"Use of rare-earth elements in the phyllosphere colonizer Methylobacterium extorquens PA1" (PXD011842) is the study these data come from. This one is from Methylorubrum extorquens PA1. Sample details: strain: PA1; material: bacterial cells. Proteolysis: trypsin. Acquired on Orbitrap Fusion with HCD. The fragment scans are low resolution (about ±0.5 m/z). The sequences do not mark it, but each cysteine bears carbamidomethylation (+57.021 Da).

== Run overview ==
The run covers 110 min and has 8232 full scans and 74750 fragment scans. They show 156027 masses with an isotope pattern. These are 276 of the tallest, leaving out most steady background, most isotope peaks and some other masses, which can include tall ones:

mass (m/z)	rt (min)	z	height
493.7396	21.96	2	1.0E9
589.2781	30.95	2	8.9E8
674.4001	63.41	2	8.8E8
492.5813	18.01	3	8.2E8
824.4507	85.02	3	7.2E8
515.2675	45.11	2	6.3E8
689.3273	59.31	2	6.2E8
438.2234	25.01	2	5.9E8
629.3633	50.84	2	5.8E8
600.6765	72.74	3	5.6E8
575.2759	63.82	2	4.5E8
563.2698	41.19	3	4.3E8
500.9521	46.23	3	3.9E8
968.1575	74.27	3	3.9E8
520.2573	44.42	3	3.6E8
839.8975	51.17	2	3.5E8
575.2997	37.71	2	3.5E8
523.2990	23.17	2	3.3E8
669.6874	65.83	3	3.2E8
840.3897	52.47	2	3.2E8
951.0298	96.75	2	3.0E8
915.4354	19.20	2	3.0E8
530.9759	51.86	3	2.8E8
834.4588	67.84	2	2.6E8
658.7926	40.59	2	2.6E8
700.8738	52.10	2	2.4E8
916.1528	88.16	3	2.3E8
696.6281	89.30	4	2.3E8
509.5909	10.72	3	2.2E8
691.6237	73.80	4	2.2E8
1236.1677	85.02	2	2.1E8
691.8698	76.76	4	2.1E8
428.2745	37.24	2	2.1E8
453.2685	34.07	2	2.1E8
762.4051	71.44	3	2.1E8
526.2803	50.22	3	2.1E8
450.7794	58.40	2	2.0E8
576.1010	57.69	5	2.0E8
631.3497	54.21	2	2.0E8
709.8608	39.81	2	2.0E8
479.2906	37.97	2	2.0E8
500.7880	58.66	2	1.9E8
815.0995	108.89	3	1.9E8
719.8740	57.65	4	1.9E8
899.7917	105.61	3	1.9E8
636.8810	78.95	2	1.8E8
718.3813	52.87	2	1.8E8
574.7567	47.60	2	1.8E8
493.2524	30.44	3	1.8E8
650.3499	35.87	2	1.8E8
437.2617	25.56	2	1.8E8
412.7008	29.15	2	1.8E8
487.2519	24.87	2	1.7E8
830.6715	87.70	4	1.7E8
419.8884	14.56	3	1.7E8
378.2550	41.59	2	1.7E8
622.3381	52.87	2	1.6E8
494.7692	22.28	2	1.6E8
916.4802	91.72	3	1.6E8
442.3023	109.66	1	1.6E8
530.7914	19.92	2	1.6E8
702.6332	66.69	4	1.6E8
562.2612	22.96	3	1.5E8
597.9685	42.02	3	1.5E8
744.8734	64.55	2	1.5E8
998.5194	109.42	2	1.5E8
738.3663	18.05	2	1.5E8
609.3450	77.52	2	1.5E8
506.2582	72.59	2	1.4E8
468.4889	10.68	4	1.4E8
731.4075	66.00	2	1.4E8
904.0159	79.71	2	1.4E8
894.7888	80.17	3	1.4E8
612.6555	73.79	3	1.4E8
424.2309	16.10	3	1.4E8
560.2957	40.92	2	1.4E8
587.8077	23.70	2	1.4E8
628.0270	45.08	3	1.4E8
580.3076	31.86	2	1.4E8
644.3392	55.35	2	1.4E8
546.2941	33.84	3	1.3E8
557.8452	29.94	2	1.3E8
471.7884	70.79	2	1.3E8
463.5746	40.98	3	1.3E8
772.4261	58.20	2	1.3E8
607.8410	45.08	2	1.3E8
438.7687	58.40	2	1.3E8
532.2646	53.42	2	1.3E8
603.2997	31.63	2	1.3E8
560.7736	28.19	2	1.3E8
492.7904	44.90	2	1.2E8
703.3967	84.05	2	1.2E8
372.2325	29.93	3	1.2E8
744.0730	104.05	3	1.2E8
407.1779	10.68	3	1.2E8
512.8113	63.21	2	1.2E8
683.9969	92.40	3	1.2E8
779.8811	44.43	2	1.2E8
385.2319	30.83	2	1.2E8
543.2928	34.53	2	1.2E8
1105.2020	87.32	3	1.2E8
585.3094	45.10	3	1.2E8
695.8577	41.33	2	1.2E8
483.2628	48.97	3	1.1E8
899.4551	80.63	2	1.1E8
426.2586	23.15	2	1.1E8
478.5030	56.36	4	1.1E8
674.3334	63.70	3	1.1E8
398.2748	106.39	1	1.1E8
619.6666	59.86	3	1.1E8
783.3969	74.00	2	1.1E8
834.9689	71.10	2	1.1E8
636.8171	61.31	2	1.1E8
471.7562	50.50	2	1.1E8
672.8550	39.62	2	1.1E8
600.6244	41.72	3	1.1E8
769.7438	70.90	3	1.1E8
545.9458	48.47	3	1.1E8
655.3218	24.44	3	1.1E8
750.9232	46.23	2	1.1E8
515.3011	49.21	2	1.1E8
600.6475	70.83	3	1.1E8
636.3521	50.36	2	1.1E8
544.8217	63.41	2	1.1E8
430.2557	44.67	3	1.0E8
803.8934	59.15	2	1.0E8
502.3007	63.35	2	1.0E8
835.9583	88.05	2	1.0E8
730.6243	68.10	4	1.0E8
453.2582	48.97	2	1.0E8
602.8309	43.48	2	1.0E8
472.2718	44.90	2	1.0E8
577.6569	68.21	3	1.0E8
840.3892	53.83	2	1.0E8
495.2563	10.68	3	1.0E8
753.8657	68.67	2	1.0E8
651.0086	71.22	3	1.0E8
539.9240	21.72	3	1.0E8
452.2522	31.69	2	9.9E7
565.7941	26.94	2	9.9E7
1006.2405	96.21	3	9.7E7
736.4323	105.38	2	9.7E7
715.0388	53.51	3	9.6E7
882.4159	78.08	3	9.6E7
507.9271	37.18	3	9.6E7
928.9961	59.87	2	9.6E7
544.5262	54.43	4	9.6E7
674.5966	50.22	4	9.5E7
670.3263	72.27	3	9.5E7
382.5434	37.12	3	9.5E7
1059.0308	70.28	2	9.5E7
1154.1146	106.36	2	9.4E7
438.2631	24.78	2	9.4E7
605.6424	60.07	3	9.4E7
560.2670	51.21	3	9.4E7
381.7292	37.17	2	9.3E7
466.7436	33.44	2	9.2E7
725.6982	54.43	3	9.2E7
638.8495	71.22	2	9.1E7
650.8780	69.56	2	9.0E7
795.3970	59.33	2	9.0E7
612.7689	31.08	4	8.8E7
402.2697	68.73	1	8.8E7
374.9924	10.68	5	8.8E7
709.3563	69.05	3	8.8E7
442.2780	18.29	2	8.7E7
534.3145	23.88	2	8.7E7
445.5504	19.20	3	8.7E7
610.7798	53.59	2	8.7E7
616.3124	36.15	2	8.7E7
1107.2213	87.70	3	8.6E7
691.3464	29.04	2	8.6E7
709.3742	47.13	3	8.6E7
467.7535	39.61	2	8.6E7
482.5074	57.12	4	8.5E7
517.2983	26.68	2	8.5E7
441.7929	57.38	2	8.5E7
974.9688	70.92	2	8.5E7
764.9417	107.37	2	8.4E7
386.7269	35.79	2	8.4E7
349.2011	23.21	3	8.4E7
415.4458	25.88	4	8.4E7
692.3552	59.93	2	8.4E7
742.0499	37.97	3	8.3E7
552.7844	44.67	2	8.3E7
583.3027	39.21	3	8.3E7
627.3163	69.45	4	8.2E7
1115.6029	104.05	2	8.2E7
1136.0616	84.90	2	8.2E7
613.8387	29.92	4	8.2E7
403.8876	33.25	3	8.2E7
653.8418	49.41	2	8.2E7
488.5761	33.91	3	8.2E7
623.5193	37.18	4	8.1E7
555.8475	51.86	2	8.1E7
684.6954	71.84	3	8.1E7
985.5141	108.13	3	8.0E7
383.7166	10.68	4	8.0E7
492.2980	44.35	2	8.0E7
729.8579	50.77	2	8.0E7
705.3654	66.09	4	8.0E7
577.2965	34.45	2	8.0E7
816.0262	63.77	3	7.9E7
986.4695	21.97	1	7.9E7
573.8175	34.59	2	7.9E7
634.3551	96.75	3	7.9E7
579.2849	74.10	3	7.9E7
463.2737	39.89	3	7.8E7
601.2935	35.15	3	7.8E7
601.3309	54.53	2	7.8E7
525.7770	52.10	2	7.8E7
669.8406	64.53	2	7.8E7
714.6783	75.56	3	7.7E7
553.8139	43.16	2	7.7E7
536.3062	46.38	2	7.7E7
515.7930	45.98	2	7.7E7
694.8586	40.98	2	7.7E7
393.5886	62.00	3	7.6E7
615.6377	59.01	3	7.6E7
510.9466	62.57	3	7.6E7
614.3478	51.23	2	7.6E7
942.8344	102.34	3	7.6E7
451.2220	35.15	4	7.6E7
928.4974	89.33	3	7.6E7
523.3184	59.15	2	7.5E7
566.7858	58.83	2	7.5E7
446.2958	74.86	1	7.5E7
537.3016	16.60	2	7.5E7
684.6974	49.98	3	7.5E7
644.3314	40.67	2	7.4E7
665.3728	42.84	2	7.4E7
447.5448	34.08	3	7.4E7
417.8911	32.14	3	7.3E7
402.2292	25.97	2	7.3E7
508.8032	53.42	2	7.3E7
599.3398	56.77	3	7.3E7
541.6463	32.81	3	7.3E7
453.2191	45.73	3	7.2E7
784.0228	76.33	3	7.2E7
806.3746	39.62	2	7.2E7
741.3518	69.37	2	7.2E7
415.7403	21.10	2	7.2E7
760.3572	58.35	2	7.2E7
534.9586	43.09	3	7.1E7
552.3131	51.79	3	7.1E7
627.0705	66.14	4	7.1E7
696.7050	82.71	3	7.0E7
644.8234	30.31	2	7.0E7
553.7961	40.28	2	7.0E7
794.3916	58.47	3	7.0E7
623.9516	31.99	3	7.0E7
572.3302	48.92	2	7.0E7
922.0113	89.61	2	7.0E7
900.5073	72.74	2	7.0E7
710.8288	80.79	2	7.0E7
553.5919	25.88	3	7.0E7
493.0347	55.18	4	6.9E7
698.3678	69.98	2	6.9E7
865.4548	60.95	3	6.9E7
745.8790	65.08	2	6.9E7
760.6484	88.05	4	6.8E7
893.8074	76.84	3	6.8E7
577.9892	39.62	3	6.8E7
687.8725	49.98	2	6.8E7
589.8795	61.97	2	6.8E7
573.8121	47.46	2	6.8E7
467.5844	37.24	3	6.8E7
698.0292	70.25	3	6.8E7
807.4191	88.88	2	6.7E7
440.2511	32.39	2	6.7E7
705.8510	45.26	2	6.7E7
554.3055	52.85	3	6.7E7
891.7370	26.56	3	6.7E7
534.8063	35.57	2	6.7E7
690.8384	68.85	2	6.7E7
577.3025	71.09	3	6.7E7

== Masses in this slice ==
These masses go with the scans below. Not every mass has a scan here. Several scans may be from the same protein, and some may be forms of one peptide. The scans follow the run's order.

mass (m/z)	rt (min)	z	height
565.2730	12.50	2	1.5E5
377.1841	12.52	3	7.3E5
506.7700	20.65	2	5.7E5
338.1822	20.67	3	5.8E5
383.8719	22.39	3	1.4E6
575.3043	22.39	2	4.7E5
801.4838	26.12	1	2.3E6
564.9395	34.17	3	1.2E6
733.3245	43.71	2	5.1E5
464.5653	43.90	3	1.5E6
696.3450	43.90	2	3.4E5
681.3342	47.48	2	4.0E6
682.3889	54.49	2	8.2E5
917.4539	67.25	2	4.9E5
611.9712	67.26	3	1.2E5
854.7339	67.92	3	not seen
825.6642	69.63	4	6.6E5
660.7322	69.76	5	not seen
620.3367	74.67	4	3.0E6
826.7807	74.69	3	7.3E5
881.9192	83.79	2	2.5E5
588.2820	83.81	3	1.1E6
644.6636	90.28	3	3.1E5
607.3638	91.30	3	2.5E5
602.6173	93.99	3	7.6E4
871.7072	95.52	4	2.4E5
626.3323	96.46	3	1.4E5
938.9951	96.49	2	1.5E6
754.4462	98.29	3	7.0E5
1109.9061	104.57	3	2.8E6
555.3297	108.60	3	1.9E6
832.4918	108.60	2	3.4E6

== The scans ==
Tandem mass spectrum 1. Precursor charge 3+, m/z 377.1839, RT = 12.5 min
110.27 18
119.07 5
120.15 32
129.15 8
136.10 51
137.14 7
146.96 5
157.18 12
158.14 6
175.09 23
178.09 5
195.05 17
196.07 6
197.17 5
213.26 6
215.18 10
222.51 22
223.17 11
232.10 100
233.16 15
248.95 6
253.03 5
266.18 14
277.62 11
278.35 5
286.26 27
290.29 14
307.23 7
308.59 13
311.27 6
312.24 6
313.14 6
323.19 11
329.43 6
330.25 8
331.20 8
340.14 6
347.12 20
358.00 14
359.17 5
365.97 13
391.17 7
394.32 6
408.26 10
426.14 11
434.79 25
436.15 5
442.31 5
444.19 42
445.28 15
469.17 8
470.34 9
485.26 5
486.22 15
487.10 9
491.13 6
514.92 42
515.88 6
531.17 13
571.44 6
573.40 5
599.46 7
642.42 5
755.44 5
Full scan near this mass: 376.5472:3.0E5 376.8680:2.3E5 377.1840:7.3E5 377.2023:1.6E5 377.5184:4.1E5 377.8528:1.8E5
Annotation: 175.09 = y1, 232.10 = y2, 347.12 = y3, 444.19 = y4, 531.17 = y5, 266.18 = y5 2+, 358.00 = b3, 486.22 = b4, 426.14 = y4-H2O, 340.14 = b3-H2O, 136.10 = imm. Y, 359.17 = b3 isotope, 445.28 = y4 isotope
First choice: YGHQISPDGR
Confidence in the match: firm, 99%
Protein: Peptidase S9 prolyl oligopeptidase catalytic domain-containing protein (Q8RPA3, Methylorubrum extorquens)

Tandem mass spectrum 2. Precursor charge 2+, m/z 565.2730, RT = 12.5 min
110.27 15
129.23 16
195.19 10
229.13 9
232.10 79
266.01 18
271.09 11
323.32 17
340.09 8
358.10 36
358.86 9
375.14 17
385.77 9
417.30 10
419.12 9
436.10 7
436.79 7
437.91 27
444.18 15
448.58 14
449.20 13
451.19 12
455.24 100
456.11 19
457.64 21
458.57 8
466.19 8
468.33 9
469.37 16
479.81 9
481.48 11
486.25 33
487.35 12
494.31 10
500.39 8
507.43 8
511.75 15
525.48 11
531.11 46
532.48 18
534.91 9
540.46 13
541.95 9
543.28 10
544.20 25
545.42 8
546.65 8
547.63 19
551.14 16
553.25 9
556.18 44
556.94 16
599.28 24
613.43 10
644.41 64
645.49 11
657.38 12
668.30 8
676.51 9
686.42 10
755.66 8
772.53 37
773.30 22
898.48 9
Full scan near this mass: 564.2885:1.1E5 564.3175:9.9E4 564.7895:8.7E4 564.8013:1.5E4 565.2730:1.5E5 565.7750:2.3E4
The same neutral mass as scan 1, in a different charge state and at about the same time. Shared peaks include that scan's b3, b4, y2, y4 and y5.
Annotation: 232.10 = y2, 444.18 = y4, 531.11 = y5, 644.41 = y6, 772.53 = y7, 455.24 = y8 2+, 358.10 = b3, 486.25 = b4, 599.28 = b5, 686.42 = b6, 898.48 = b8, 340.09 = b3-H2O, 668.30 = b6-H2O, 556.18 = parent-H2O 2+, 487.35 = b4 isotope, 645.49 = y6 isotope
First choice: YGHQISPDGR
Confidence in the match: firm, 99%
Protein: Peptidase S9 prolyl oligopeptidase catalytic domain-containing protein (Q8RPA3, Methylorubrum extorquens)

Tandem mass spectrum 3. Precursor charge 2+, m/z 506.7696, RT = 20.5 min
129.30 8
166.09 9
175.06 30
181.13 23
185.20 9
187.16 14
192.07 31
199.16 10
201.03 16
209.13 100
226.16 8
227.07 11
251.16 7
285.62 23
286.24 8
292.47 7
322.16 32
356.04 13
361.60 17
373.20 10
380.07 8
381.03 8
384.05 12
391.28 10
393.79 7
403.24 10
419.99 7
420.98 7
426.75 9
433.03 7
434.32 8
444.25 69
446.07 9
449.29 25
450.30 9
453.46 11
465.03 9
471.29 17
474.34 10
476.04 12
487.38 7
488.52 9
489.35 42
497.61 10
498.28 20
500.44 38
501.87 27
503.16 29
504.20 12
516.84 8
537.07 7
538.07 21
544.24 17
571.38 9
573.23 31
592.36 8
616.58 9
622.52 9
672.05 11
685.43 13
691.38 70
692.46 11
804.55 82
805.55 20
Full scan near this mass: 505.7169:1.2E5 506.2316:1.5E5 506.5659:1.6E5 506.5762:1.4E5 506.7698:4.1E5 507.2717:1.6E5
Annotation: 175.06 = y1, 373.20 = y3, 487.38 = y4, 544.24 = y5, 691.38 = y6, 804.55 = y7, 471.29 = y8 2+, 209.13 = b2, 322.16 = b3, 393.79 = y7-H2O 2+, 181.13 = a2, 692.46 = y6 isotope, 805.55 = y7 isotope
First choice: AHLFGNPTR
Confidence in the match: firm, 99%
Protein: Peptidase S9 prolyl oligopeptidase catalytic domain-containing protein (Q8RPA3, Methylorubrum extorquens)

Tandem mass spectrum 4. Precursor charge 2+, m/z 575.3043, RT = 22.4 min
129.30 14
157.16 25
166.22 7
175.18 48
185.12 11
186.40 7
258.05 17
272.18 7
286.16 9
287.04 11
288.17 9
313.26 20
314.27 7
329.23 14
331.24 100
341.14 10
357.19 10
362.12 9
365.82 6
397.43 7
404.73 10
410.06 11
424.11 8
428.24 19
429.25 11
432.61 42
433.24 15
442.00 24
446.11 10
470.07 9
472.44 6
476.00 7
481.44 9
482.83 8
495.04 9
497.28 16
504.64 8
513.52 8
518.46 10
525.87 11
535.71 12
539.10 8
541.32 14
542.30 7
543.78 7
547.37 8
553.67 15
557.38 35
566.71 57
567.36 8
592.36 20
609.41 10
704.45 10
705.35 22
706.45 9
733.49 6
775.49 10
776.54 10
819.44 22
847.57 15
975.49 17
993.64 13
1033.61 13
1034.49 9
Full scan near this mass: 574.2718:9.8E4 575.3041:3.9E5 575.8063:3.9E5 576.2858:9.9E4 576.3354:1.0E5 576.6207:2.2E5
Annotation: 175.18 = y1, 331.24 = y2, 609.41 = y4, 397.43 = y6 2+, 432.61 = y7 2+, 993.64 = y8, 497.28 = y8 2+, 525.87 = y9 2+, 157.16 = b2, 286.16 = b3, 357.19 = b4, 428.24 = b5, 541.32 = b6, 819.44 = b8, 975.49 = b9, 313.26 = y2-H2O, 592.36 = y4-NH3, 775.49 = y6-H2O, 329.23 = a4, 704.45 = b7 or y5-H2O, 566.71 = parent-H2O 2+
First choice: VGEAAIYDRR
Confidence in the match: firm, 99%
Protein: a variant or close relative of Peptidase S9 prolyl oligopeptidase catalytic domain-containing protein (Q8RPA3, Methylorubrum extorquens)

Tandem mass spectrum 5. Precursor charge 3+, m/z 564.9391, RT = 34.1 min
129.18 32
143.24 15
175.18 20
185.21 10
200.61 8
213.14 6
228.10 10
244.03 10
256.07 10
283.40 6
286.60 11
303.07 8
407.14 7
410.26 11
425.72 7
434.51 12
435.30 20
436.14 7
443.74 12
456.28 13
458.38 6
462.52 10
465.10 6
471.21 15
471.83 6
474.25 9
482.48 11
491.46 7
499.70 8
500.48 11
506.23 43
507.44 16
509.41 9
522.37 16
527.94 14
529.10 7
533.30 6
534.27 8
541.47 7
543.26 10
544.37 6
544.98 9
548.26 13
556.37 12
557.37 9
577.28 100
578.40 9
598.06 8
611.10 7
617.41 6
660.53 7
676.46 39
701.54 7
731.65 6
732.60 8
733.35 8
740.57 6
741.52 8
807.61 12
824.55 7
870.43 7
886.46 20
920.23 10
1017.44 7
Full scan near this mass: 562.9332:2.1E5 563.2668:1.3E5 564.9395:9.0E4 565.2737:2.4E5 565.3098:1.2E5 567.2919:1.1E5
Annotation: 175.18 = y1, 435.30 = y3, 506.23 = y4, 577.28 = y5, 676.46 = y6, 733.35 = y13 2+, 228.10 = b2, 556.37 = b5, 886.46 = b8, 443.74 = b8 2+, 1017.44 = b9, 509.41 = b9 2+, 660.53 = y12-H2O 2+, 410.26 = b4-NH3, 500.48 = b9-H2O 2+, 436.14 = y3 isotope, 578.40 = y5 isotope
First choice: VKQAESDQMVAAMER
Confidence in the match: firm, 98%
Protein: Peptidase S9 prolyl oligopeptidase catalytic domain-containing protein (Q8RPA3, Methylorubrum extorquens)

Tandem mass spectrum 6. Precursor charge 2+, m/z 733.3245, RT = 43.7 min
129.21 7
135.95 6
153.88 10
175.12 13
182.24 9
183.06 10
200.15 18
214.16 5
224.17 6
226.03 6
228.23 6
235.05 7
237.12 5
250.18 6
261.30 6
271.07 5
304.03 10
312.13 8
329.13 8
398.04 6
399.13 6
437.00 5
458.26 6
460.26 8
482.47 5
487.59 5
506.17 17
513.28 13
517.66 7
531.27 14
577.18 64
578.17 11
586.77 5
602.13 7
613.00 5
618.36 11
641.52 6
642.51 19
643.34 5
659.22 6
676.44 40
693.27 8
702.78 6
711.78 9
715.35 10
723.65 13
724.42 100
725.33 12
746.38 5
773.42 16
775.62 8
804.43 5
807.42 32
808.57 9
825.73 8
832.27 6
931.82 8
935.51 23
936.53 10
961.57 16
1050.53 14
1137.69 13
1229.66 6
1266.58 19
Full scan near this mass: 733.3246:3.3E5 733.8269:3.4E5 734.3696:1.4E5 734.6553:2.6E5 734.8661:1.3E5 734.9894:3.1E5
Against scan 5, this peptide measures about 227.16 Da lighter. The peaks in common include that scan's y1, y4, y5 and y6. Shifted by that mass: scan 5's b5 to 329.13 (b3 here), b8 to 659.22 (b6 here).
Annotation: 175.12 = y1, 506.17 = y4, 577.18 = y5, 676.44 = y6, 807.42 = y7, 935.51 = y8, 1050.53 = y9, 1137.69 = y10, 1266.58 = y11, 200.15 = b2, 329.13 = b3, 531.27 = b5, 659.22 = b6, 182.24 = b2-H2O, 183.06 = b2-NH3, 312.13 = b3-NH3, 399.13 = b4-NH3, 513.28 = b5-H2O, 724.42 = parent-H2O 2+, 578.17 = y5 isotope, 808.57 = y7 isotope, 936.53 = y8 isotope
First choice: QAESDQMVAAMER
Confidence in the match: firm, 99%
Protein: Peptidase S9 prolyl oligopeptidase catalytic domain-containing protein (Q8RPA3, Methylorubrum extorquens)

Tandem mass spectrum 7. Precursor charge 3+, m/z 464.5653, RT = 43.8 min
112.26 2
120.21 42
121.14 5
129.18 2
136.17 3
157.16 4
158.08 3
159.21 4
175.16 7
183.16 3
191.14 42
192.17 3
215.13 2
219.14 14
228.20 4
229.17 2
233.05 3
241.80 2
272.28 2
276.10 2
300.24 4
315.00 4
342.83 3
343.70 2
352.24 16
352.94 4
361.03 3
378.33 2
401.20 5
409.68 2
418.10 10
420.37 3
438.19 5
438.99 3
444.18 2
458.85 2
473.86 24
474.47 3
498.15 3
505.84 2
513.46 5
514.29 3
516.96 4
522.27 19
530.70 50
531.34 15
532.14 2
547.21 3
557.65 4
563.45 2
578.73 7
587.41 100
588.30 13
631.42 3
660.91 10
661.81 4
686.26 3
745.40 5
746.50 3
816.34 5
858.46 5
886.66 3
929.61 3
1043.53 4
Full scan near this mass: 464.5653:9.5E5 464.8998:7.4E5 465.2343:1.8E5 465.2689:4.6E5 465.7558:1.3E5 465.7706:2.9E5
Annotation: 175.16 = y1, 418.10 = y3, 547.21 = y4, 352.24 = y5 2+, 409.68 = y6 2+, 438.19 = y7 2+, 473.86 = y8 2+, 530.70 = y9 2+, 587.41 = y10 2+, 660.91 = y11 2+, 219.14 = b2, 157.16 = y1-H2O, 191.14 = a2, 120.21 = imm. F, 159.21 = imm. W
First choice: AFLNAGDREWGR
Confidence in the match: firm, 99%
Protein: a variant or close relative of Peptidase S9 prolyl oligopeptidase catalytic domain-containing protein (Q8RPA3, Methylorubrum extorquens)

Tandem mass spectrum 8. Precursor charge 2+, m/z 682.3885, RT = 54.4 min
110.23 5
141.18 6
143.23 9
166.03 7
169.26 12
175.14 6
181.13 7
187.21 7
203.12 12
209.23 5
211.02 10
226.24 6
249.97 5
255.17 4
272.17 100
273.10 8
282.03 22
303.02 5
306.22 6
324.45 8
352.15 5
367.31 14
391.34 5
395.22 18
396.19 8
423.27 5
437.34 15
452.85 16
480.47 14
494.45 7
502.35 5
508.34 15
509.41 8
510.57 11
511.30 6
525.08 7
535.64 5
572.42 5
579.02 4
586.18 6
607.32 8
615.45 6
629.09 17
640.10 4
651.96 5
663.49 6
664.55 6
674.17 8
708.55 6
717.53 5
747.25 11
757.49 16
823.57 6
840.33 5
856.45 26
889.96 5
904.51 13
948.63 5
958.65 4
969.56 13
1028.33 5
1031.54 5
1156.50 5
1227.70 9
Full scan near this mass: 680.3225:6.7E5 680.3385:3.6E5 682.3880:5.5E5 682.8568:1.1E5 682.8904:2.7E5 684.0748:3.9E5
Annotation: 175.14 = y1, 272.17 = y2, 572.42 = y5, 629.09 = y6, 757.49 = y7, 856.45 = y8, 969.56 = y9, 169.26 = b2, 282.03 = b3, 395.22 = b4, 508.34 = b5, 607.32 = b6, 255.17 = y2-NH3, 717.53 = b7-H2O, 141.18 = a2, 367.31 = a4, 480.47 = a5
First choice: APLLIVQGANDPR
Confidence in the match: firm, 99%
Protein: Peptidase S9 prolyl oligopeptidase catalytic domain-containing protein (Q8RPA3, Methylorubrum extorquens)

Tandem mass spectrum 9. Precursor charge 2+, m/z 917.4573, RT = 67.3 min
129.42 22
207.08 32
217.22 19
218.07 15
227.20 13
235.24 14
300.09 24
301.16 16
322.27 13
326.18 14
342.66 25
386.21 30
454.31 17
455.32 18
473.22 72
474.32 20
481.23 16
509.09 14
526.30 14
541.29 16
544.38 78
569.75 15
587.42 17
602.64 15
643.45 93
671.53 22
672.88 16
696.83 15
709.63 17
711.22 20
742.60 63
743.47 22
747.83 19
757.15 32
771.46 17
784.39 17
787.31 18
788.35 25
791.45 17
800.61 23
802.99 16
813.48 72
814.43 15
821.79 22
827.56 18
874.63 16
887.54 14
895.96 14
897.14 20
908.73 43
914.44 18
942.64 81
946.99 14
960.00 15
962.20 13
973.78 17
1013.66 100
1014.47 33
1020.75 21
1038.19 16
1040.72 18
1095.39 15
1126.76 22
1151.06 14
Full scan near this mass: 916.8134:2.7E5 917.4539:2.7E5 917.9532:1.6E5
Annotation: 386.21 = y3, 473.22 = y4, 544.38 = y5, 643.45 = y6, 742.60 = y7, 813.48 = y8, 942.64 = y9, 1013.66 = y10, 1126.76 = y11, 757.15 = y15 2+, 800.61 = y16 2+, 235.24 = b2, 322.27 = b3, 455.32 = y4-H2O, 526.30 = y5-H2O, 217.22 = b2-H2O, 207.08 = a2, 908.73 = parent-H2O 2+, 474.32 = y4 isotope, 743.47 = y7 isotope, 814.43 = y8 isotope, 1014.47 = y10 isotope
First choice: SFSPDSSLAEAVVASPNR
Confidence in the match: firm, 99%
Protein: N-acetylmuramoyl-L-alanine amidase (KEC54_04715, A0AAX3WJM6, Methylorubrum extorquens)

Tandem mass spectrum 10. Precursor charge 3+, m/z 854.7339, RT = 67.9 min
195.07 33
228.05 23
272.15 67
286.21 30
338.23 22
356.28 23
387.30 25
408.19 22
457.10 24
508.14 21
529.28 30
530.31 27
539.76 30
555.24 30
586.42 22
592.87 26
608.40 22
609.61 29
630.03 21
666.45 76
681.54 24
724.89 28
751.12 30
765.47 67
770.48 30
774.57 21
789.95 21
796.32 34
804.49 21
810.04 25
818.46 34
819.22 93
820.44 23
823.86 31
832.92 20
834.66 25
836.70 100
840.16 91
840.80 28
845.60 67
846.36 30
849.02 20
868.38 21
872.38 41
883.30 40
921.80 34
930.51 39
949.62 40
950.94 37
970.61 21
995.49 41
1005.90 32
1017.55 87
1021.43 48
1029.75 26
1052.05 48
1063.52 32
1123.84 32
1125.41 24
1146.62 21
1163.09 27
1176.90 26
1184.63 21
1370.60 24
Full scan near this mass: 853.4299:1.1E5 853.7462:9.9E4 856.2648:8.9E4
Annotation: none
First choice: unassigned

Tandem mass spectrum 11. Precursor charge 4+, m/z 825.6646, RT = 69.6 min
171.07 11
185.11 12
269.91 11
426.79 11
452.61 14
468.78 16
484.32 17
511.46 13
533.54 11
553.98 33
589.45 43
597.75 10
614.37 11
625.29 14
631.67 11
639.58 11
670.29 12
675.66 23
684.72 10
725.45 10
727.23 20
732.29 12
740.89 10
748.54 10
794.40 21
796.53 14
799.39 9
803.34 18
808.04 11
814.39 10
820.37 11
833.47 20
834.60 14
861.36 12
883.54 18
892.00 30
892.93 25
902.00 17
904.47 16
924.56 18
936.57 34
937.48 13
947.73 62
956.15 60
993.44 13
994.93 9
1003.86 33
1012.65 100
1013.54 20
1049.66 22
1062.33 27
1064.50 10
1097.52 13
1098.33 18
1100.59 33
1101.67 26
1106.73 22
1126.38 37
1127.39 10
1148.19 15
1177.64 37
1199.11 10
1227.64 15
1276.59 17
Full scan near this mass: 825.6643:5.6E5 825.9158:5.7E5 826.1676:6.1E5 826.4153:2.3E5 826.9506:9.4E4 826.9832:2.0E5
Annotation: 484.32 = y4, 670.29 = y6, 833.47 = y7, 904.47 = y8, 1003.86 = y9, 892.00 = y16 2+, 956.15 = y17 2+, 1012.65 = y18 2+, 675.66 = y18 3+, 1062.33 = y19 2+, 1097.52 = y20 2+, 1126.38 = y21 2+, 936.57 = b9, 468.78 = b9 2+, 1049.66 = b10, 1106.73 = b11, 553.98 = b11 2+, 1177.64 = b12, 589.45 = b12 2+, 1276.59 = b13, 808.04 = b16-H2O 2+, 732.29 = y20 3+ or b7-H2O, 1100.59 = y10 or b21 2+, 937.48 = b9 isotope
First choice: VLAAHEEADIGAVLQDAETHEPVAYSVTHAR
Confidence in the match: firm, 98%
Protein: Peptidase S9 prolyl oligopeptidase catalytic domain-containing protein (Q8RPA3, Methylorubrum extorquens)

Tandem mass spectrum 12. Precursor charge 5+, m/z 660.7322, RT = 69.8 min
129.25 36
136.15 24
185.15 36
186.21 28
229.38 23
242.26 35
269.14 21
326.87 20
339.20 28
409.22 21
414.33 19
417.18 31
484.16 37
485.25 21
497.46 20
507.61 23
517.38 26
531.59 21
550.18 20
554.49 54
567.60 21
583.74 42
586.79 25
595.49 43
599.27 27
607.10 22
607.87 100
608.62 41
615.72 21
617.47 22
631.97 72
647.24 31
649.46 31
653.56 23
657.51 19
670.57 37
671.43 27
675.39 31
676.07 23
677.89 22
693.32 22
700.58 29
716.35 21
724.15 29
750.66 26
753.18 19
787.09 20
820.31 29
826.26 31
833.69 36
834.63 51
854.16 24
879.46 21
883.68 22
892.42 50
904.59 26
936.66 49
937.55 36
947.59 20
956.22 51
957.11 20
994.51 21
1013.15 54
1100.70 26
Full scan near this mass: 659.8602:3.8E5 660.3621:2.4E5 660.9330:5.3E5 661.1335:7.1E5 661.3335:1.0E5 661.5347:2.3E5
Same neutral mass as scan 11, in a different charge state and at about the same time. Recurring here: scan 11's b9, y4, y6, y7, y8, y16 2+ and y17 2+.
Annotation: 484.16 = y4, 583.74 = y5, 670.57 = y6, 833.69 = y7, 904.59 = y8, 615.72 = y11 2+, 834.63 = y15 2+, 892.42 = y16 2+, 956.22 = y17 2+, 750.66 = b7, 936.66 = b9, 229.38 = y2-NH3, 653.56 = y6-NH3, 1100.70 = y10 or b21 2+, 657.51 = parent-H2O 5+, 136.15 = imm. Y, 937.55 = b9 isotope
First choice: VLAAHEEADIGAVLQDAETHEPVAYSVTHAR
Confidence in the match: good, 90%
Protein: Peptidase S9 prolyl oligopeptidase catalytic domain-containing protein (Q8RPA3, Methylorubrum extorquens)

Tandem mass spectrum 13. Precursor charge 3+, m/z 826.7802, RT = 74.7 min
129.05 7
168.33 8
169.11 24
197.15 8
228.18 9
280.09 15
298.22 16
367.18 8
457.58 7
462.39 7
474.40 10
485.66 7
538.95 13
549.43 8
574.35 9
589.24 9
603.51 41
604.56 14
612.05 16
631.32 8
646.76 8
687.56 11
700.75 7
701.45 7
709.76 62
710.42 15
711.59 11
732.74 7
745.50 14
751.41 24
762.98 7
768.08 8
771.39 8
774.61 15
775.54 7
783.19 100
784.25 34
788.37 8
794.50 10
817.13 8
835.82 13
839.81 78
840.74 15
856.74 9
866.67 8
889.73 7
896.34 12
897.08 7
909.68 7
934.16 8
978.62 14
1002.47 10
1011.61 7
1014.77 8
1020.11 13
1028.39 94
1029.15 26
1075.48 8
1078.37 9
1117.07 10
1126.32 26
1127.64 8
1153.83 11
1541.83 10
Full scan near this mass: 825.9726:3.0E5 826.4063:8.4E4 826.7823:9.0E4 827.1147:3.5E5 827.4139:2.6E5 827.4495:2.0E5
Annotation: 538.95 = y10 2+, 603.51 = y11 2+, 709.76 = y13 2+, 783.19 = y14 2+, 839.81 = y15 2+, 1028.39 = y18 2+, 1126.32 = y20 2+, 751.41 = y20 3+, 228.18 = b3, 1011.61 = b19 2+, 1117.07 = y20-H2O 2+, 896.34 = y16 2+ or b9-H2O, 1002.47 = y9-NH3 or b19-H2O 2+
First choice: GGIPVTYLLFPDEGHGLVRPANR
Confidence in the match: good, 90%
Protein: Peptidase S9 prolyl oligopeptidase catalytic domain-containing protein (Q8RPA3, Methylorubrum extorquens)

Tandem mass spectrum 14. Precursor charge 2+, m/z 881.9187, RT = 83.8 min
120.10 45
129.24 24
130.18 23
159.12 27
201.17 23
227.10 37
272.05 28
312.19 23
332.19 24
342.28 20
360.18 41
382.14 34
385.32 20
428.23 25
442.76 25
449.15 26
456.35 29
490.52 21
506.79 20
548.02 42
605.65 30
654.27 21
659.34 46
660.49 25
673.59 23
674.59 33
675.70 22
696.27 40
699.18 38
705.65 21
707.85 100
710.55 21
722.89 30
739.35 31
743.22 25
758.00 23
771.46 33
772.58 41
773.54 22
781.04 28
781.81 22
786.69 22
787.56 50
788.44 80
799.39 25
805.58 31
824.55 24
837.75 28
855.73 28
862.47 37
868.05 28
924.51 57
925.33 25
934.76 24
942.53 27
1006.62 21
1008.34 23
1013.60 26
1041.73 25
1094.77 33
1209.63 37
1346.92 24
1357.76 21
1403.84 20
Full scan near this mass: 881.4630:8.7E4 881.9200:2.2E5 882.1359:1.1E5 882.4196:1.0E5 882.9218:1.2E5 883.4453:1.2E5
Annotation: 360.18 = y3, 659.34 = y5, 787.56 = y6, 924.51 = y7, 1094.77 = y9, 548.02 = y9 2+, 1209.63 = y10, 605.65 = y10 2+, 707.85 = y12 2+, 781.04 = y13 2+, 824.55 = y14 2+, 342.28 = y3-H2O, 456.35 = y4-NH3, 332.19 = b3-H2O, 120.10 = imm. F, 159.12 = imm. W, 660.49 = y5 isotope, 925.33 = y7 isotope
First choice: DSFGFDGLHQWLANR
Confidence in the match: firm, 99%
Protein: Peptidase S9 prolyl oligopeptidase catalytic domain-containing protein (Q8RPA3, Methylorubrum extorquens)

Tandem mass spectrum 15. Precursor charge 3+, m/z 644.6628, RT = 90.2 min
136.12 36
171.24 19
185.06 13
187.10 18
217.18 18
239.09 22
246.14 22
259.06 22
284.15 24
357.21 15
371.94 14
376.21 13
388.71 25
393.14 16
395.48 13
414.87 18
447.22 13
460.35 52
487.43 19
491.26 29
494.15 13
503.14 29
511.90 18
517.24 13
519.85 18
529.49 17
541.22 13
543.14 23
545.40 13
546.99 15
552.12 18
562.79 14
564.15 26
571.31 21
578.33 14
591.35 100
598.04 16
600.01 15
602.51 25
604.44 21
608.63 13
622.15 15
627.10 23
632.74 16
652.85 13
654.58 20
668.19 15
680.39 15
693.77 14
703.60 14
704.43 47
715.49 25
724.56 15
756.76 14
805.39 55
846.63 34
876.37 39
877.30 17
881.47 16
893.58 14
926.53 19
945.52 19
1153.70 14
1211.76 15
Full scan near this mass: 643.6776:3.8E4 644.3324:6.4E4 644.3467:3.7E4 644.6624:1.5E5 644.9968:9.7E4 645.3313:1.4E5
Annotation: 460.35 = y4, 591.35 = y5, 704.43 = y6, 805.39 = y7, 876.37 = y8, 1153.70 = y11, 881.47 = y17 2+, 171.24 = b2, 284.15 = b3, 893.58 = b10, 447.22 = b10 2+, 564.15 = b12 2+, 259.06 = y2-NH3, 136.12 = imm. Y, 877.30 = y8 isotope
First choice: VAIMGGSYGGYATLMALTR
Confidence in the match: firm, 99%
Protein: Peptidase S9 prolyl oligopeptidase catalytic domain-containing protein (Q8RPA3, Methylorubrum extorquens)

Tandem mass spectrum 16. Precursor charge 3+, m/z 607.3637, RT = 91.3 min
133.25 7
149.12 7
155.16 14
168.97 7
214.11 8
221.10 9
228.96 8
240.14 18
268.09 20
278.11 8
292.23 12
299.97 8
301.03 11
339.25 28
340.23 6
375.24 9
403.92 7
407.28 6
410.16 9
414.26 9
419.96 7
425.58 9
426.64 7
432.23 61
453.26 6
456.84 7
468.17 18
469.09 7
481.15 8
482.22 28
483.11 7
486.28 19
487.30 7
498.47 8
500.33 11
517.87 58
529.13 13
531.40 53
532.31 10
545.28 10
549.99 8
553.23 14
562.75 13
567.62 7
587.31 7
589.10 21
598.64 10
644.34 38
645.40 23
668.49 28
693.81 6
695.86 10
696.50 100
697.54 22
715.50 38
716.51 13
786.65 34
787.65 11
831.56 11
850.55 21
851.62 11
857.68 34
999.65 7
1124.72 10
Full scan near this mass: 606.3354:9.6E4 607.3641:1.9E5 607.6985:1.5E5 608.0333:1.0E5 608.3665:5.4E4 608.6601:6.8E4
Annotation: 375.24 = y3, 432.23 = y4, 531.40 = y5, 644.34 = y6, 715.50 = y7, 786.65 = y8, 857.68 = y9, 1124.72 = y12, 562.75 = y12 2+, 486.28 = b4, 292.23 = b5 2+, 696.50 = b6, 850.55 = b8, 482.22 = b9 2+, 517.87 = b10 2+, 589.10 = b12 2+, 414.26 = y4-H2O, 487.30 = b4 isotope, 532.31 = y5 isotope, 716.51 = y7 isotope, 787.65 = y8 isotope, 851.62 = b8 isotope
First choice: RDLTPIPGIAAAIVGLSR
Confidence in the match: firm, 99%
Protein: Peptidase S9 prolyl oligopeptidase catalytic domain-containing protein (Q8RPA3, Methylorubrum extorquens)

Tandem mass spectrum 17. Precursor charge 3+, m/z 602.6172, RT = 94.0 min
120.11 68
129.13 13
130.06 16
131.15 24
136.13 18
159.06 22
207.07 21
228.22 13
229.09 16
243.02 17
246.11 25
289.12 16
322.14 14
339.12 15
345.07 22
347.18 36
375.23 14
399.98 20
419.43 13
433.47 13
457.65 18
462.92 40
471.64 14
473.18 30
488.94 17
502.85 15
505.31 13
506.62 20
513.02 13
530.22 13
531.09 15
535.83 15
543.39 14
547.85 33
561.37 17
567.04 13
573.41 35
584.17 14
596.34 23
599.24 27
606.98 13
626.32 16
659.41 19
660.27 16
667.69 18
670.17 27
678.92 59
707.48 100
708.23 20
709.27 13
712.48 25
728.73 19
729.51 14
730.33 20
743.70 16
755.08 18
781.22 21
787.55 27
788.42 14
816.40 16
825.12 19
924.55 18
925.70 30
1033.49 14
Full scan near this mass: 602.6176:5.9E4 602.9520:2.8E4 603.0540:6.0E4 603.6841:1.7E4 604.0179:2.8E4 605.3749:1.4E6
Against scan 14, this peptide measures about 43.01 Da heavier. Recurring here: that scan's y5, y6, y7, y9 2+, y12 2+ and y13 2+.
Annotation: 289.12 = y2, 473.18 = y4, 659.41 = y5, 787.55 = y6, 924.55 = y7, 462.92 = y7 2+, 547.85 = y9 2+, 678.92 = y11 2+, 707.48 = y12 2+, 781.22 = y13 2+, 246.11 = b2, 712.48 = b6, 667.69 = b11 2+, 816.40 = b14 2+, 375.23 = b3-H2O, 131.15 = a1, 120.11 = imm. F, 788.42 = y6 isotope
First choice: (carb)-DSFGFDGLHQWLANR
Confidence in the match: good, 85%
Protein: Peptidase S9 prolyl oligopeptidase catalytic domain-containing protein (Q8RPA3, Methylorubrum extorquens)

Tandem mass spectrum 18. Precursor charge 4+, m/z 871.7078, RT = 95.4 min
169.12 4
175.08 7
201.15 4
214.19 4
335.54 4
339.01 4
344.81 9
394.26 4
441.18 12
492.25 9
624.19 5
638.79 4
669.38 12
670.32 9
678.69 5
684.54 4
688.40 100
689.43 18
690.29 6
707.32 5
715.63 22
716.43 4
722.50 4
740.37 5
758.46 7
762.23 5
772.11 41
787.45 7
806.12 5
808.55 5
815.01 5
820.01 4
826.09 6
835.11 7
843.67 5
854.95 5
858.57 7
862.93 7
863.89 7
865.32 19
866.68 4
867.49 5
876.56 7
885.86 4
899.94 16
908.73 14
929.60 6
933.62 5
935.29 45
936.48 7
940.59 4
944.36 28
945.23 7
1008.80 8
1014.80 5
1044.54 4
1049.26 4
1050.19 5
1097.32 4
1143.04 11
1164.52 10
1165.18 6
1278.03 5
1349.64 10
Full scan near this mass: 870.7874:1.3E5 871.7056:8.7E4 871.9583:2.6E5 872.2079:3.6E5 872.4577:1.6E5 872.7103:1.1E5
Annotation: 175.08 = y1, 492.25 = y4, 688.40 = y6, 344.81 = y6 2+, 787.45 = y7, 394.26 = y7 2+, 858.57 = y8, 929.60 = y9, 1044.54 = y10, 835.11 = y16 2+, 715.63 = b13 2+, 772.11 = b14 2+, 865.32 = b15 2+, 908.73 = b16 2+, 944.36 = b17 2+, 1049.26 = b19 2+, 1164.52 = b21 2+, 1349.64 = b25 2+, 689.43 = y6 isotope
First choice: RLGWVAPHEGVLNIWSAPIDDLDAAVPVTTDR
Confidence in the match: good, 90%
Protein: Peptidase S9 prolyl oligopeptidase catalytic domain-containing protein (Q8RPA3, Methylorubrum extorquens)

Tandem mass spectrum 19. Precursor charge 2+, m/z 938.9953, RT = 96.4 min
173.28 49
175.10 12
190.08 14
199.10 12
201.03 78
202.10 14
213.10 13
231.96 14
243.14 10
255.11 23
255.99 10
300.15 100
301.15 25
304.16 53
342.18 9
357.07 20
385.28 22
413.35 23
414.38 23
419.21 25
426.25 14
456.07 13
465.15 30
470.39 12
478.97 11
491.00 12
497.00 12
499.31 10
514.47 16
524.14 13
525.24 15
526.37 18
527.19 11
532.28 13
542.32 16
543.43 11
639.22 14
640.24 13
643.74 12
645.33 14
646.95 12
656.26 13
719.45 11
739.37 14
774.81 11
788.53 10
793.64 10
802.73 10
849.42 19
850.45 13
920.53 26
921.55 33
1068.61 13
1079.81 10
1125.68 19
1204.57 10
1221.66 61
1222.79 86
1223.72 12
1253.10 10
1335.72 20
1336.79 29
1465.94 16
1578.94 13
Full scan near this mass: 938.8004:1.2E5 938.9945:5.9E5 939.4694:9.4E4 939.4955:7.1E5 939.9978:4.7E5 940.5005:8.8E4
Annotation: 175.10 = y1, 304.16 = y2, 419.21 = y3, 532.28 = y4, 645.33 = y5, 849.42 = y7, 920.53 = y8, 1221.66 = y11, 1335.72 = y12, 201.03 = b2, 300.15 = b3, 413.35 = b4, 542.32 = b5, 656.26 = b6, 1204.57 = y11-NH3, 1068.61 = b11-NH3, 173.28 = a2, 385.28 = a4, 850.45 = y7 isotope
First choice: SLVIENPGFAGFLIDER
Confidence in the match: firm, 99%
Protein: Peptidase S9 prolyl oligopeptidase catalytic domain-containing protein (Q8RPA3, Methylorubrum extorquens)

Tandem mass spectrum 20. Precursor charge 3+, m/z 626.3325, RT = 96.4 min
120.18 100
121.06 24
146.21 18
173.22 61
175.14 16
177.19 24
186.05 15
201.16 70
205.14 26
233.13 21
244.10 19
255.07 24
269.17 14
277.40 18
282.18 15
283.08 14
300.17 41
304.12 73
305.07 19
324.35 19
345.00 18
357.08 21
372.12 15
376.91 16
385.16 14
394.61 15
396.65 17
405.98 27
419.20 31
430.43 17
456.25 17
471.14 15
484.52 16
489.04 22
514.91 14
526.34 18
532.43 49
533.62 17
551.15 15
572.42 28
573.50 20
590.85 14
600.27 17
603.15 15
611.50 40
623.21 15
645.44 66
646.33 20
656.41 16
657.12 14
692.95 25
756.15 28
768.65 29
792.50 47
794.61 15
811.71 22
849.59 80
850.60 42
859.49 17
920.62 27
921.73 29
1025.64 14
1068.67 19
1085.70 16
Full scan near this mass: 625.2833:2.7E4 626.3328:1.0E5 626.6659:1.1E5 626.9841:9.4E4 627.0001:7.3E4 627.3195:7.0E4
Same neutral mass as scan 19, at another charge and at about the same time. The peaks in common include that scan's b6, y1, y2, y3, y4, y5, y7 and y8.
Annotation: 175.14 = y1, 304.12 = y2, 419.20 = y3, 532.43 = y4, 645.44 = y5, 792.50 = y6, 849.59 = y7, 920.62 = y8, 611.50 = y11 2+, 201.16 = b2, 300.17 = b3, 656.41 = b6, 405.98 = b8 2+, 514.91 = b10 2+, 1085.70 = b11, 282.18 = b3-H2O, 173.22 = a2, 120.18 = imm. F, 533.62 = y4 isotope, 646.33 = y5 isotope, 850.60 = y7 isotope
First choice: SLVIENPGFAGFLIDER
Confidence in the match: firm, 99%
Protein: Peptidase S9 prolyl oligopeptidase catalytic domain-containing protein (Q8RPA3, Methylorubrum extorquens)

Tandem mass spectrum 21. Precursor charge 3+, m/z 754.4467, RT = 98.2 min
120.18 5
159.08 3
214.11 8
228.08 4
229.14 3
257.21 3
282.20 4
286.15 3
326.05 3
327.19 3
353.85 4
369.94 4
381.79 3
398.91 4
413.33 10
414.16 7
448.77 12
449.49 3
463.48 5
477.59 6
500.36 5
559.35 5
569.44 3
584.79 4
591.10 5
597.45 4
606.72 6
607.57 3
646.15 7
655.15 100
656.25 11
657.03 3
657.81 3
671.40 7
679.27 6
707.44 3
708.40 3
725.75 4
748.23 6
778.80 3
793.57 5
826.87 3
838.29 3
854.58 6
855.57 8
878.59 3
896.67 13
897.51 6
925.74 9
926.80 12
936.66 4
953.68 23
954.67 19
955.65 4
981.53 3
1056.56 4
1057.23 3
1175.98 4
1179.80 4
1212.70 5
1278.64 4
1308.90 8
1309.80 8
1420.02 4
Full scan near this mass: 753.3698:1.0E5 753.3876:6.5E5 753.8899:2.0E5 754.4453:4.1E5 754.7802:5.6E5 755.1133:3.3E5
Annotation: 500.36 = y4, 896.67 = y8, 448.77 = y8 2+, 606.72 = y11 2+, 1308.90 = y12, 655.15 = y12 2+, 707.44 = b6, 854.58 = b7, 953.68 = b8, 257.21 = y2-NH3, 878.59 = y8-H2O, 936.66 = b8-NH3, 214.11 = a2, 925.74 = a8, 120.18 = imm. F, 897.51 = y8 isotope
First choice: IQRPVLFVPPSMPAIDLLVR
Confidence in the match: good, 90%
Protein: HlyC/CorC family of transporters with CBS domains (TK0001_2527, A0A2N9AP93, Methylorubrum extorquens)

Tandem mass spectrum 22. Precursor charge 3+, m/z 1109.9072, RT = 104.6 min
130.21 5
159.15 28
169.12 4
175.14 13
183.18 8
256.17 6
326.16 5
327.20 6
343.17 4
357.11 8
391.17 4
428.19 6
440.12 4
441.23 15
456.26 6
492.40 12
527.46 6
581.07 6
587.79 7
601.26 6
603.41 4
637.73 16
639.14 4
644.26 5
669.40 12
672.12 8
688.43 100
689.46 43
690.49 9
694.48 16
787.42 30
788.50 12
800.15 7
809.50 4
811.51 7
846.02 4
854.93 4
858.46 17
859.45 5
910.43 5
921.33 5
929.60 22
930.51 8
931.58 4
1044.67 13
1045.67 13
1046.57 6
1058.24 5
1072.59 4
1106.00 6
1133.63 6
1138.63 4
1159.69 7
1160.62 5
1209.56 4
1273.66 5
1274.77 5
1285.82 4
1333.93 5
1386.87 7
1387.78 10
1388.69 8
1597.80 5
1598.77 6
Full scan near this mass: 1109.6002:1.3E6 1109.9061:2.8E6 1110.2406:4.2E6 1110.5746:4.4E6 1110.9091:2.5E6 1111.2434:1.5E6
Relative to scan 18, the neutral mass is about 156.10 Da lighter. Recurring here: scan 18's y1, y4, y6, y7, y8, y9 and y10. Shifted by that mass, divided by the ion's charge: that scan's b13 2+ to 637.73 (b12 2+ here).
Annotation: 175.14 = y1, 391.17 = y3, 492.40 = y4, 688.43 = y6, 787.42 = y7, 858.46 = y8, 929.60 = y9, 1044.67 = y10, 1387.78 = y13, 1597.80 = y15, 357.11 = b3, 456.26 = b4, 527.46 = b5, 1159.69 = b11, 1273.66 = b12, 637.73 = b12 2+, 1386.87 = b13, 159.15 = imm. W, 689.46 = y6 isotope, 788.50 = y7 isotope, 859.45 = y8 isotope, 930.51 = y9 isotope, 1160.62 = b11 isotope, 1274.77 = b12 isotope, 1388.69 = y13 isotope
First choice: LGWVAPHEGVLNIWSAPIDDLDAAVPVTTDR
Confidence in the match: firm, 99%
Protein: Peptidase S9 prolyl oligopeptidase catalytic domain-containing protein (Q8RPA3, Methylorubrum extorquens)

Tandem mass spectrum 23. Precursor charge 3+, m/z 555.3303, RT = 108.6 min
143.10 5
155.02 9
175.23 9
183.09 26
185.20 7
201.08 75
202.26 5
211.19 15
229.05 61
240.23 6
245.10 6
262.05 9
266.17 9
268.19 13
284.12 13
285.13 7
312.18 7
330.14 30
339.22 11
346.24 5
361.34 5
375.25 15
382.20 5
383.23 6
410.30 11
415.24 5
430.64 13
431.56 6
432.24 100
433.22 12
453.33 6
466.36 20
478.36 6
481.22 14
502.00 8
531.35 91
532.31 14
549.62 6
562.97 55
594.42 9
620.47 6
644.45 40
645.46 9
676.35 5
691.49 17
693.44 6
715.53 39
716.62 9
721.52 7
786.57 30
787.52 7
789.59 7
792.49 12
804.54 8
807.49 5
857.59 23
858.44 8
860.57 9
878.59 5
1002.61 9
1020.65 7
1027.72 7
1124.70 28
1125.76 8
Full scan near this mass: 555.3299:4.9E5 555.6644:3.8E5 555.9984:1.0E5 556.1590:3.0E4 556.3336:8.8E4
Relative to scan 16, the neutral mass is about 156.10 Da lighter. The peaks in common include scan 16's y4, y5, y6, y7, y8, y9, y12 and y12 2+. Moved by the same mass: scan 16's b4 to 330.14 (b3 here).
Annotation: 175.23 = y1, 262.05 = y2, 375.25 = y3, 432.24 = y4, 531.35 = y5, 266.17 = y5 2+, 644.45 = y6, 715.53 = y7, 786.57 = y8, 857.59 = y9, 1027.72 = y11, 1124.70 = y12, 562.97 = y12 2+, 229.05 = b2, 330.14 = b3, 807.49 = b8, 878.59 = b9, 1020.65 = b11, 245.10 = y2-NH3, 415.24 = y4-NH3, 211.19 = b2-H2O, 312.18 = b3-H2O, 676.35 = b7-H2O, 466.36 = b10-H2O 2+, 1002.61 = b11-H2O, 502.00 = b11-H2O 2+, 201.08 = a2, 433.22 = y4 isotope, 532.31 = y5 isotope, 716.62 = y7 isotope, 787.52 = y8 isotope, 858.44 = y9 isotope, 1125.76 = y12 isotope
First choice: DLTPIPGIAAAIVGLSR
Confidence in the match: firm, 99%
Protein: Peptidase S9 prolyl oligopeptidase catalytic domain-containing protein (Q8RPA3, Methylorubrum extorquens)

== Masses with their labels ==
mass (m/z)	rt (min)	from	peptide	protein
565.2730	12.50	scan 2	YGHQISPDGR	Peptidase S9 prolyl oligopeptidase catalytic domain-containing protein (Q8RPA3)
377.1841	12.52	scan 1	YGHQISPDGR	Peptidase S9 prolyl oligopeptidase catalytic domain-containing protein (Q8RPA3)
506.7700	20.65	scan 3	AHLFGNPTR	Peptidase S9 prolyl oligopeptidase catalytic domain-containing protein (Q8RPA3)
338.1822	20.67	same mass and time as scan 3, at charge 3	AHLFGNPTR	Peptidase S9 prolyl oligopeptidase catalytic domain-containing protein (Q8RPA3)
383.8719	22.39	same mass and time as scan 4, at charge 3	VGEAAIYDRR	a variant or close relative of Peptidase S9 prolyl oligopeptidase catalytic domain-containing protein (Q8RPA3)
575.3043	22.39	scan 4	VGEAAIYDRR	a variant or close relative of Peptidase S9 prolyl oligopeptidase catalytic domain-containing protein (Q8RPA3)
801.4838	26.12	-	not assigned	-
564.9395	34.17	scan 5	VKQAESDQMVAAMER	Peptidase S9 prolyl oligopeptidase catalytic domain-containing protein (Q8RPA3)
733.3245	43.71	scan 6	QAESDQMVAAMER	Peptidase S9 prolyl oligopeptidase catalytic domain-containing protein (Q8RPA3)
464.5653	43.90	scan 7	AFLNAGDREWGR	a variant or close relative of Peptidase S9 prolyl oligopeptidase catalytic domain-containing protein (Q8RPA3)
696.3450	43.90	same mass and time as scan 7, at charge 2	AFLNAGDREWGR	a variant or close relative of Peptidase S9 prolyl oligopeptidase catalytic domain-containing protein (Q8RPA3)
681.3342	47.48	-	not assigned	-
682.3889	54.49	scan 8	APLLIVQGANDPR	Peptidase S9 prolyl oligopeptidase catalytic domain-containing protein (Q8RPA3)
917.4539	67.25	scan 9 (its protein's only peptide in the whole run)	SFSPDSSLAEAVVASPNR	N-acetylmuramoyl-L-alanine amidase (A0AAX3WJM6) (rests on one peptide)
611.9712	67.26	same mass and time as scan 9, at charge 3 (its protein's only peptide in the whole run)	SFSPDSSLAEAVVASPNR	N-acetylmuramoyl-L-alanine amidase (A0AAX3WJM6) (rests on one peptide)
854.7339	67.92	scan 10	not assigned	-
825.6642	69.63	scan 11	VLAAHEEADIGAVLQDAETHEPVAYSVTHAR	Peptidase S9 prolyl oligopeptidase catalytic domain-containing protein (Q8RPA3)
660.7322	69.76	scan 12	VLAAHEEADIGAVLQDAETHEPVAYSVTHAR	Peptidase S9 prolyl oligopeptidase catalytic domain-containing protein (Q8RPA3)
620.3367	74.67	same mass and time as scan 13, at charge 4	GGIPVTYLLFPDEGHGLVRPANR	Peptidase S9 prolyl oligopeptidase catalytic domain-containing protein (Q8RPA3)
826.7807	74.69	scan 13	GGIPVTYLLFPDEGHGLVRPANR	Peptidase S9 prolyl oligopeptidase catalytic domain-containing protein (Q8RPA3)
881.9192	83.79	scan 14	DSFGFDGLHQWLANR	Peptidase S9 prolyl oligopeptidase catalytic domain-containing protein (Q8RPA3)
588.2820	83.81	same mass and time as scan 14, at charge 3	DSFGFDGLHQWLANR	Peptidase S9 prolyl oligopeptidase catalytic domain-containing protein (Q8RPA3)
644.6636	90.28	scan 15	VAIMGGSYGGYATLMALTR	Peptidase S9 prolyl oligopeptidase catalytic domain-containing protein (Q8RPA3)
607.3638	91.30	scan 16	RDLTPIPGIAAAIVGLSR	Peptidase S9 prolyl oligopeptidase catalytic domain-containing protein (Q8RPA3)
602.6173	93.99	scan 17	(carb)-DSFGFDGLHQWLANR	Peptidase S9 prolyl oligopeptidase catalytic domain-containing protein (Q8RPA3)
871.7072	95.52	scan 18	RLGWVAPHEGVLNIWSAPIDDLDAAVPVTTDR	Peptidase S9 prolyl oligopeptidase catalytic domain-containing protein (Q8RPA3)
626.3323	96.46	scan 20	SLVIENPGFAGFLIDER	Peptidase S9 prolyl oligopeptidase catalytic domain-containing protein (Q8RPA3)
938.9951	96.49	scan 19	SLVIENPGFAGFLIDER	Peptidase S9 prolyl oligopeptidase catalytic domain-containing protein (Q8RPA3)
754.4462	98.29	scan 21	IQRPVLFVPPSMPAIDLLVR	HlyC/CorC family of transporters with CBS domains (A0A2N9AP93)
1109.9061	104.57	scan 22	LGWVAPHEGVLNIWSAPIDDLDAAVPVTTDR	Peptidase S9 prolyl oligopeptidase catalytic domain-containing protein (Q8RPA3)
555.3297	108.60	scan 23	DLTPIPGIAAAIVGLSR	Peptidase S9 prolyl oligopeptidase catalytic domain-containing protein (Q8RPA3)
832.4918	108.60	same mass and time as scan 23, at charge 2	DLTPIPGIAAAIVGLSR	Peptidase S9 prolyl oligopeptidase catalytic domain-containing protein (Q8RPA3)

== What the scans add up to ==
- Scans 1, 2, 3, 4, 5, 6, 7, 8, 11, 12, 13, 14, 15, 16, 17, 18, 19, 20, 22 and 23: 16 peptides of Peptidase S9 prolyl oligopeptidase catalytic domain-containing protein (Q8RPA3, Methylorubrum extorquens) or of its close relatives.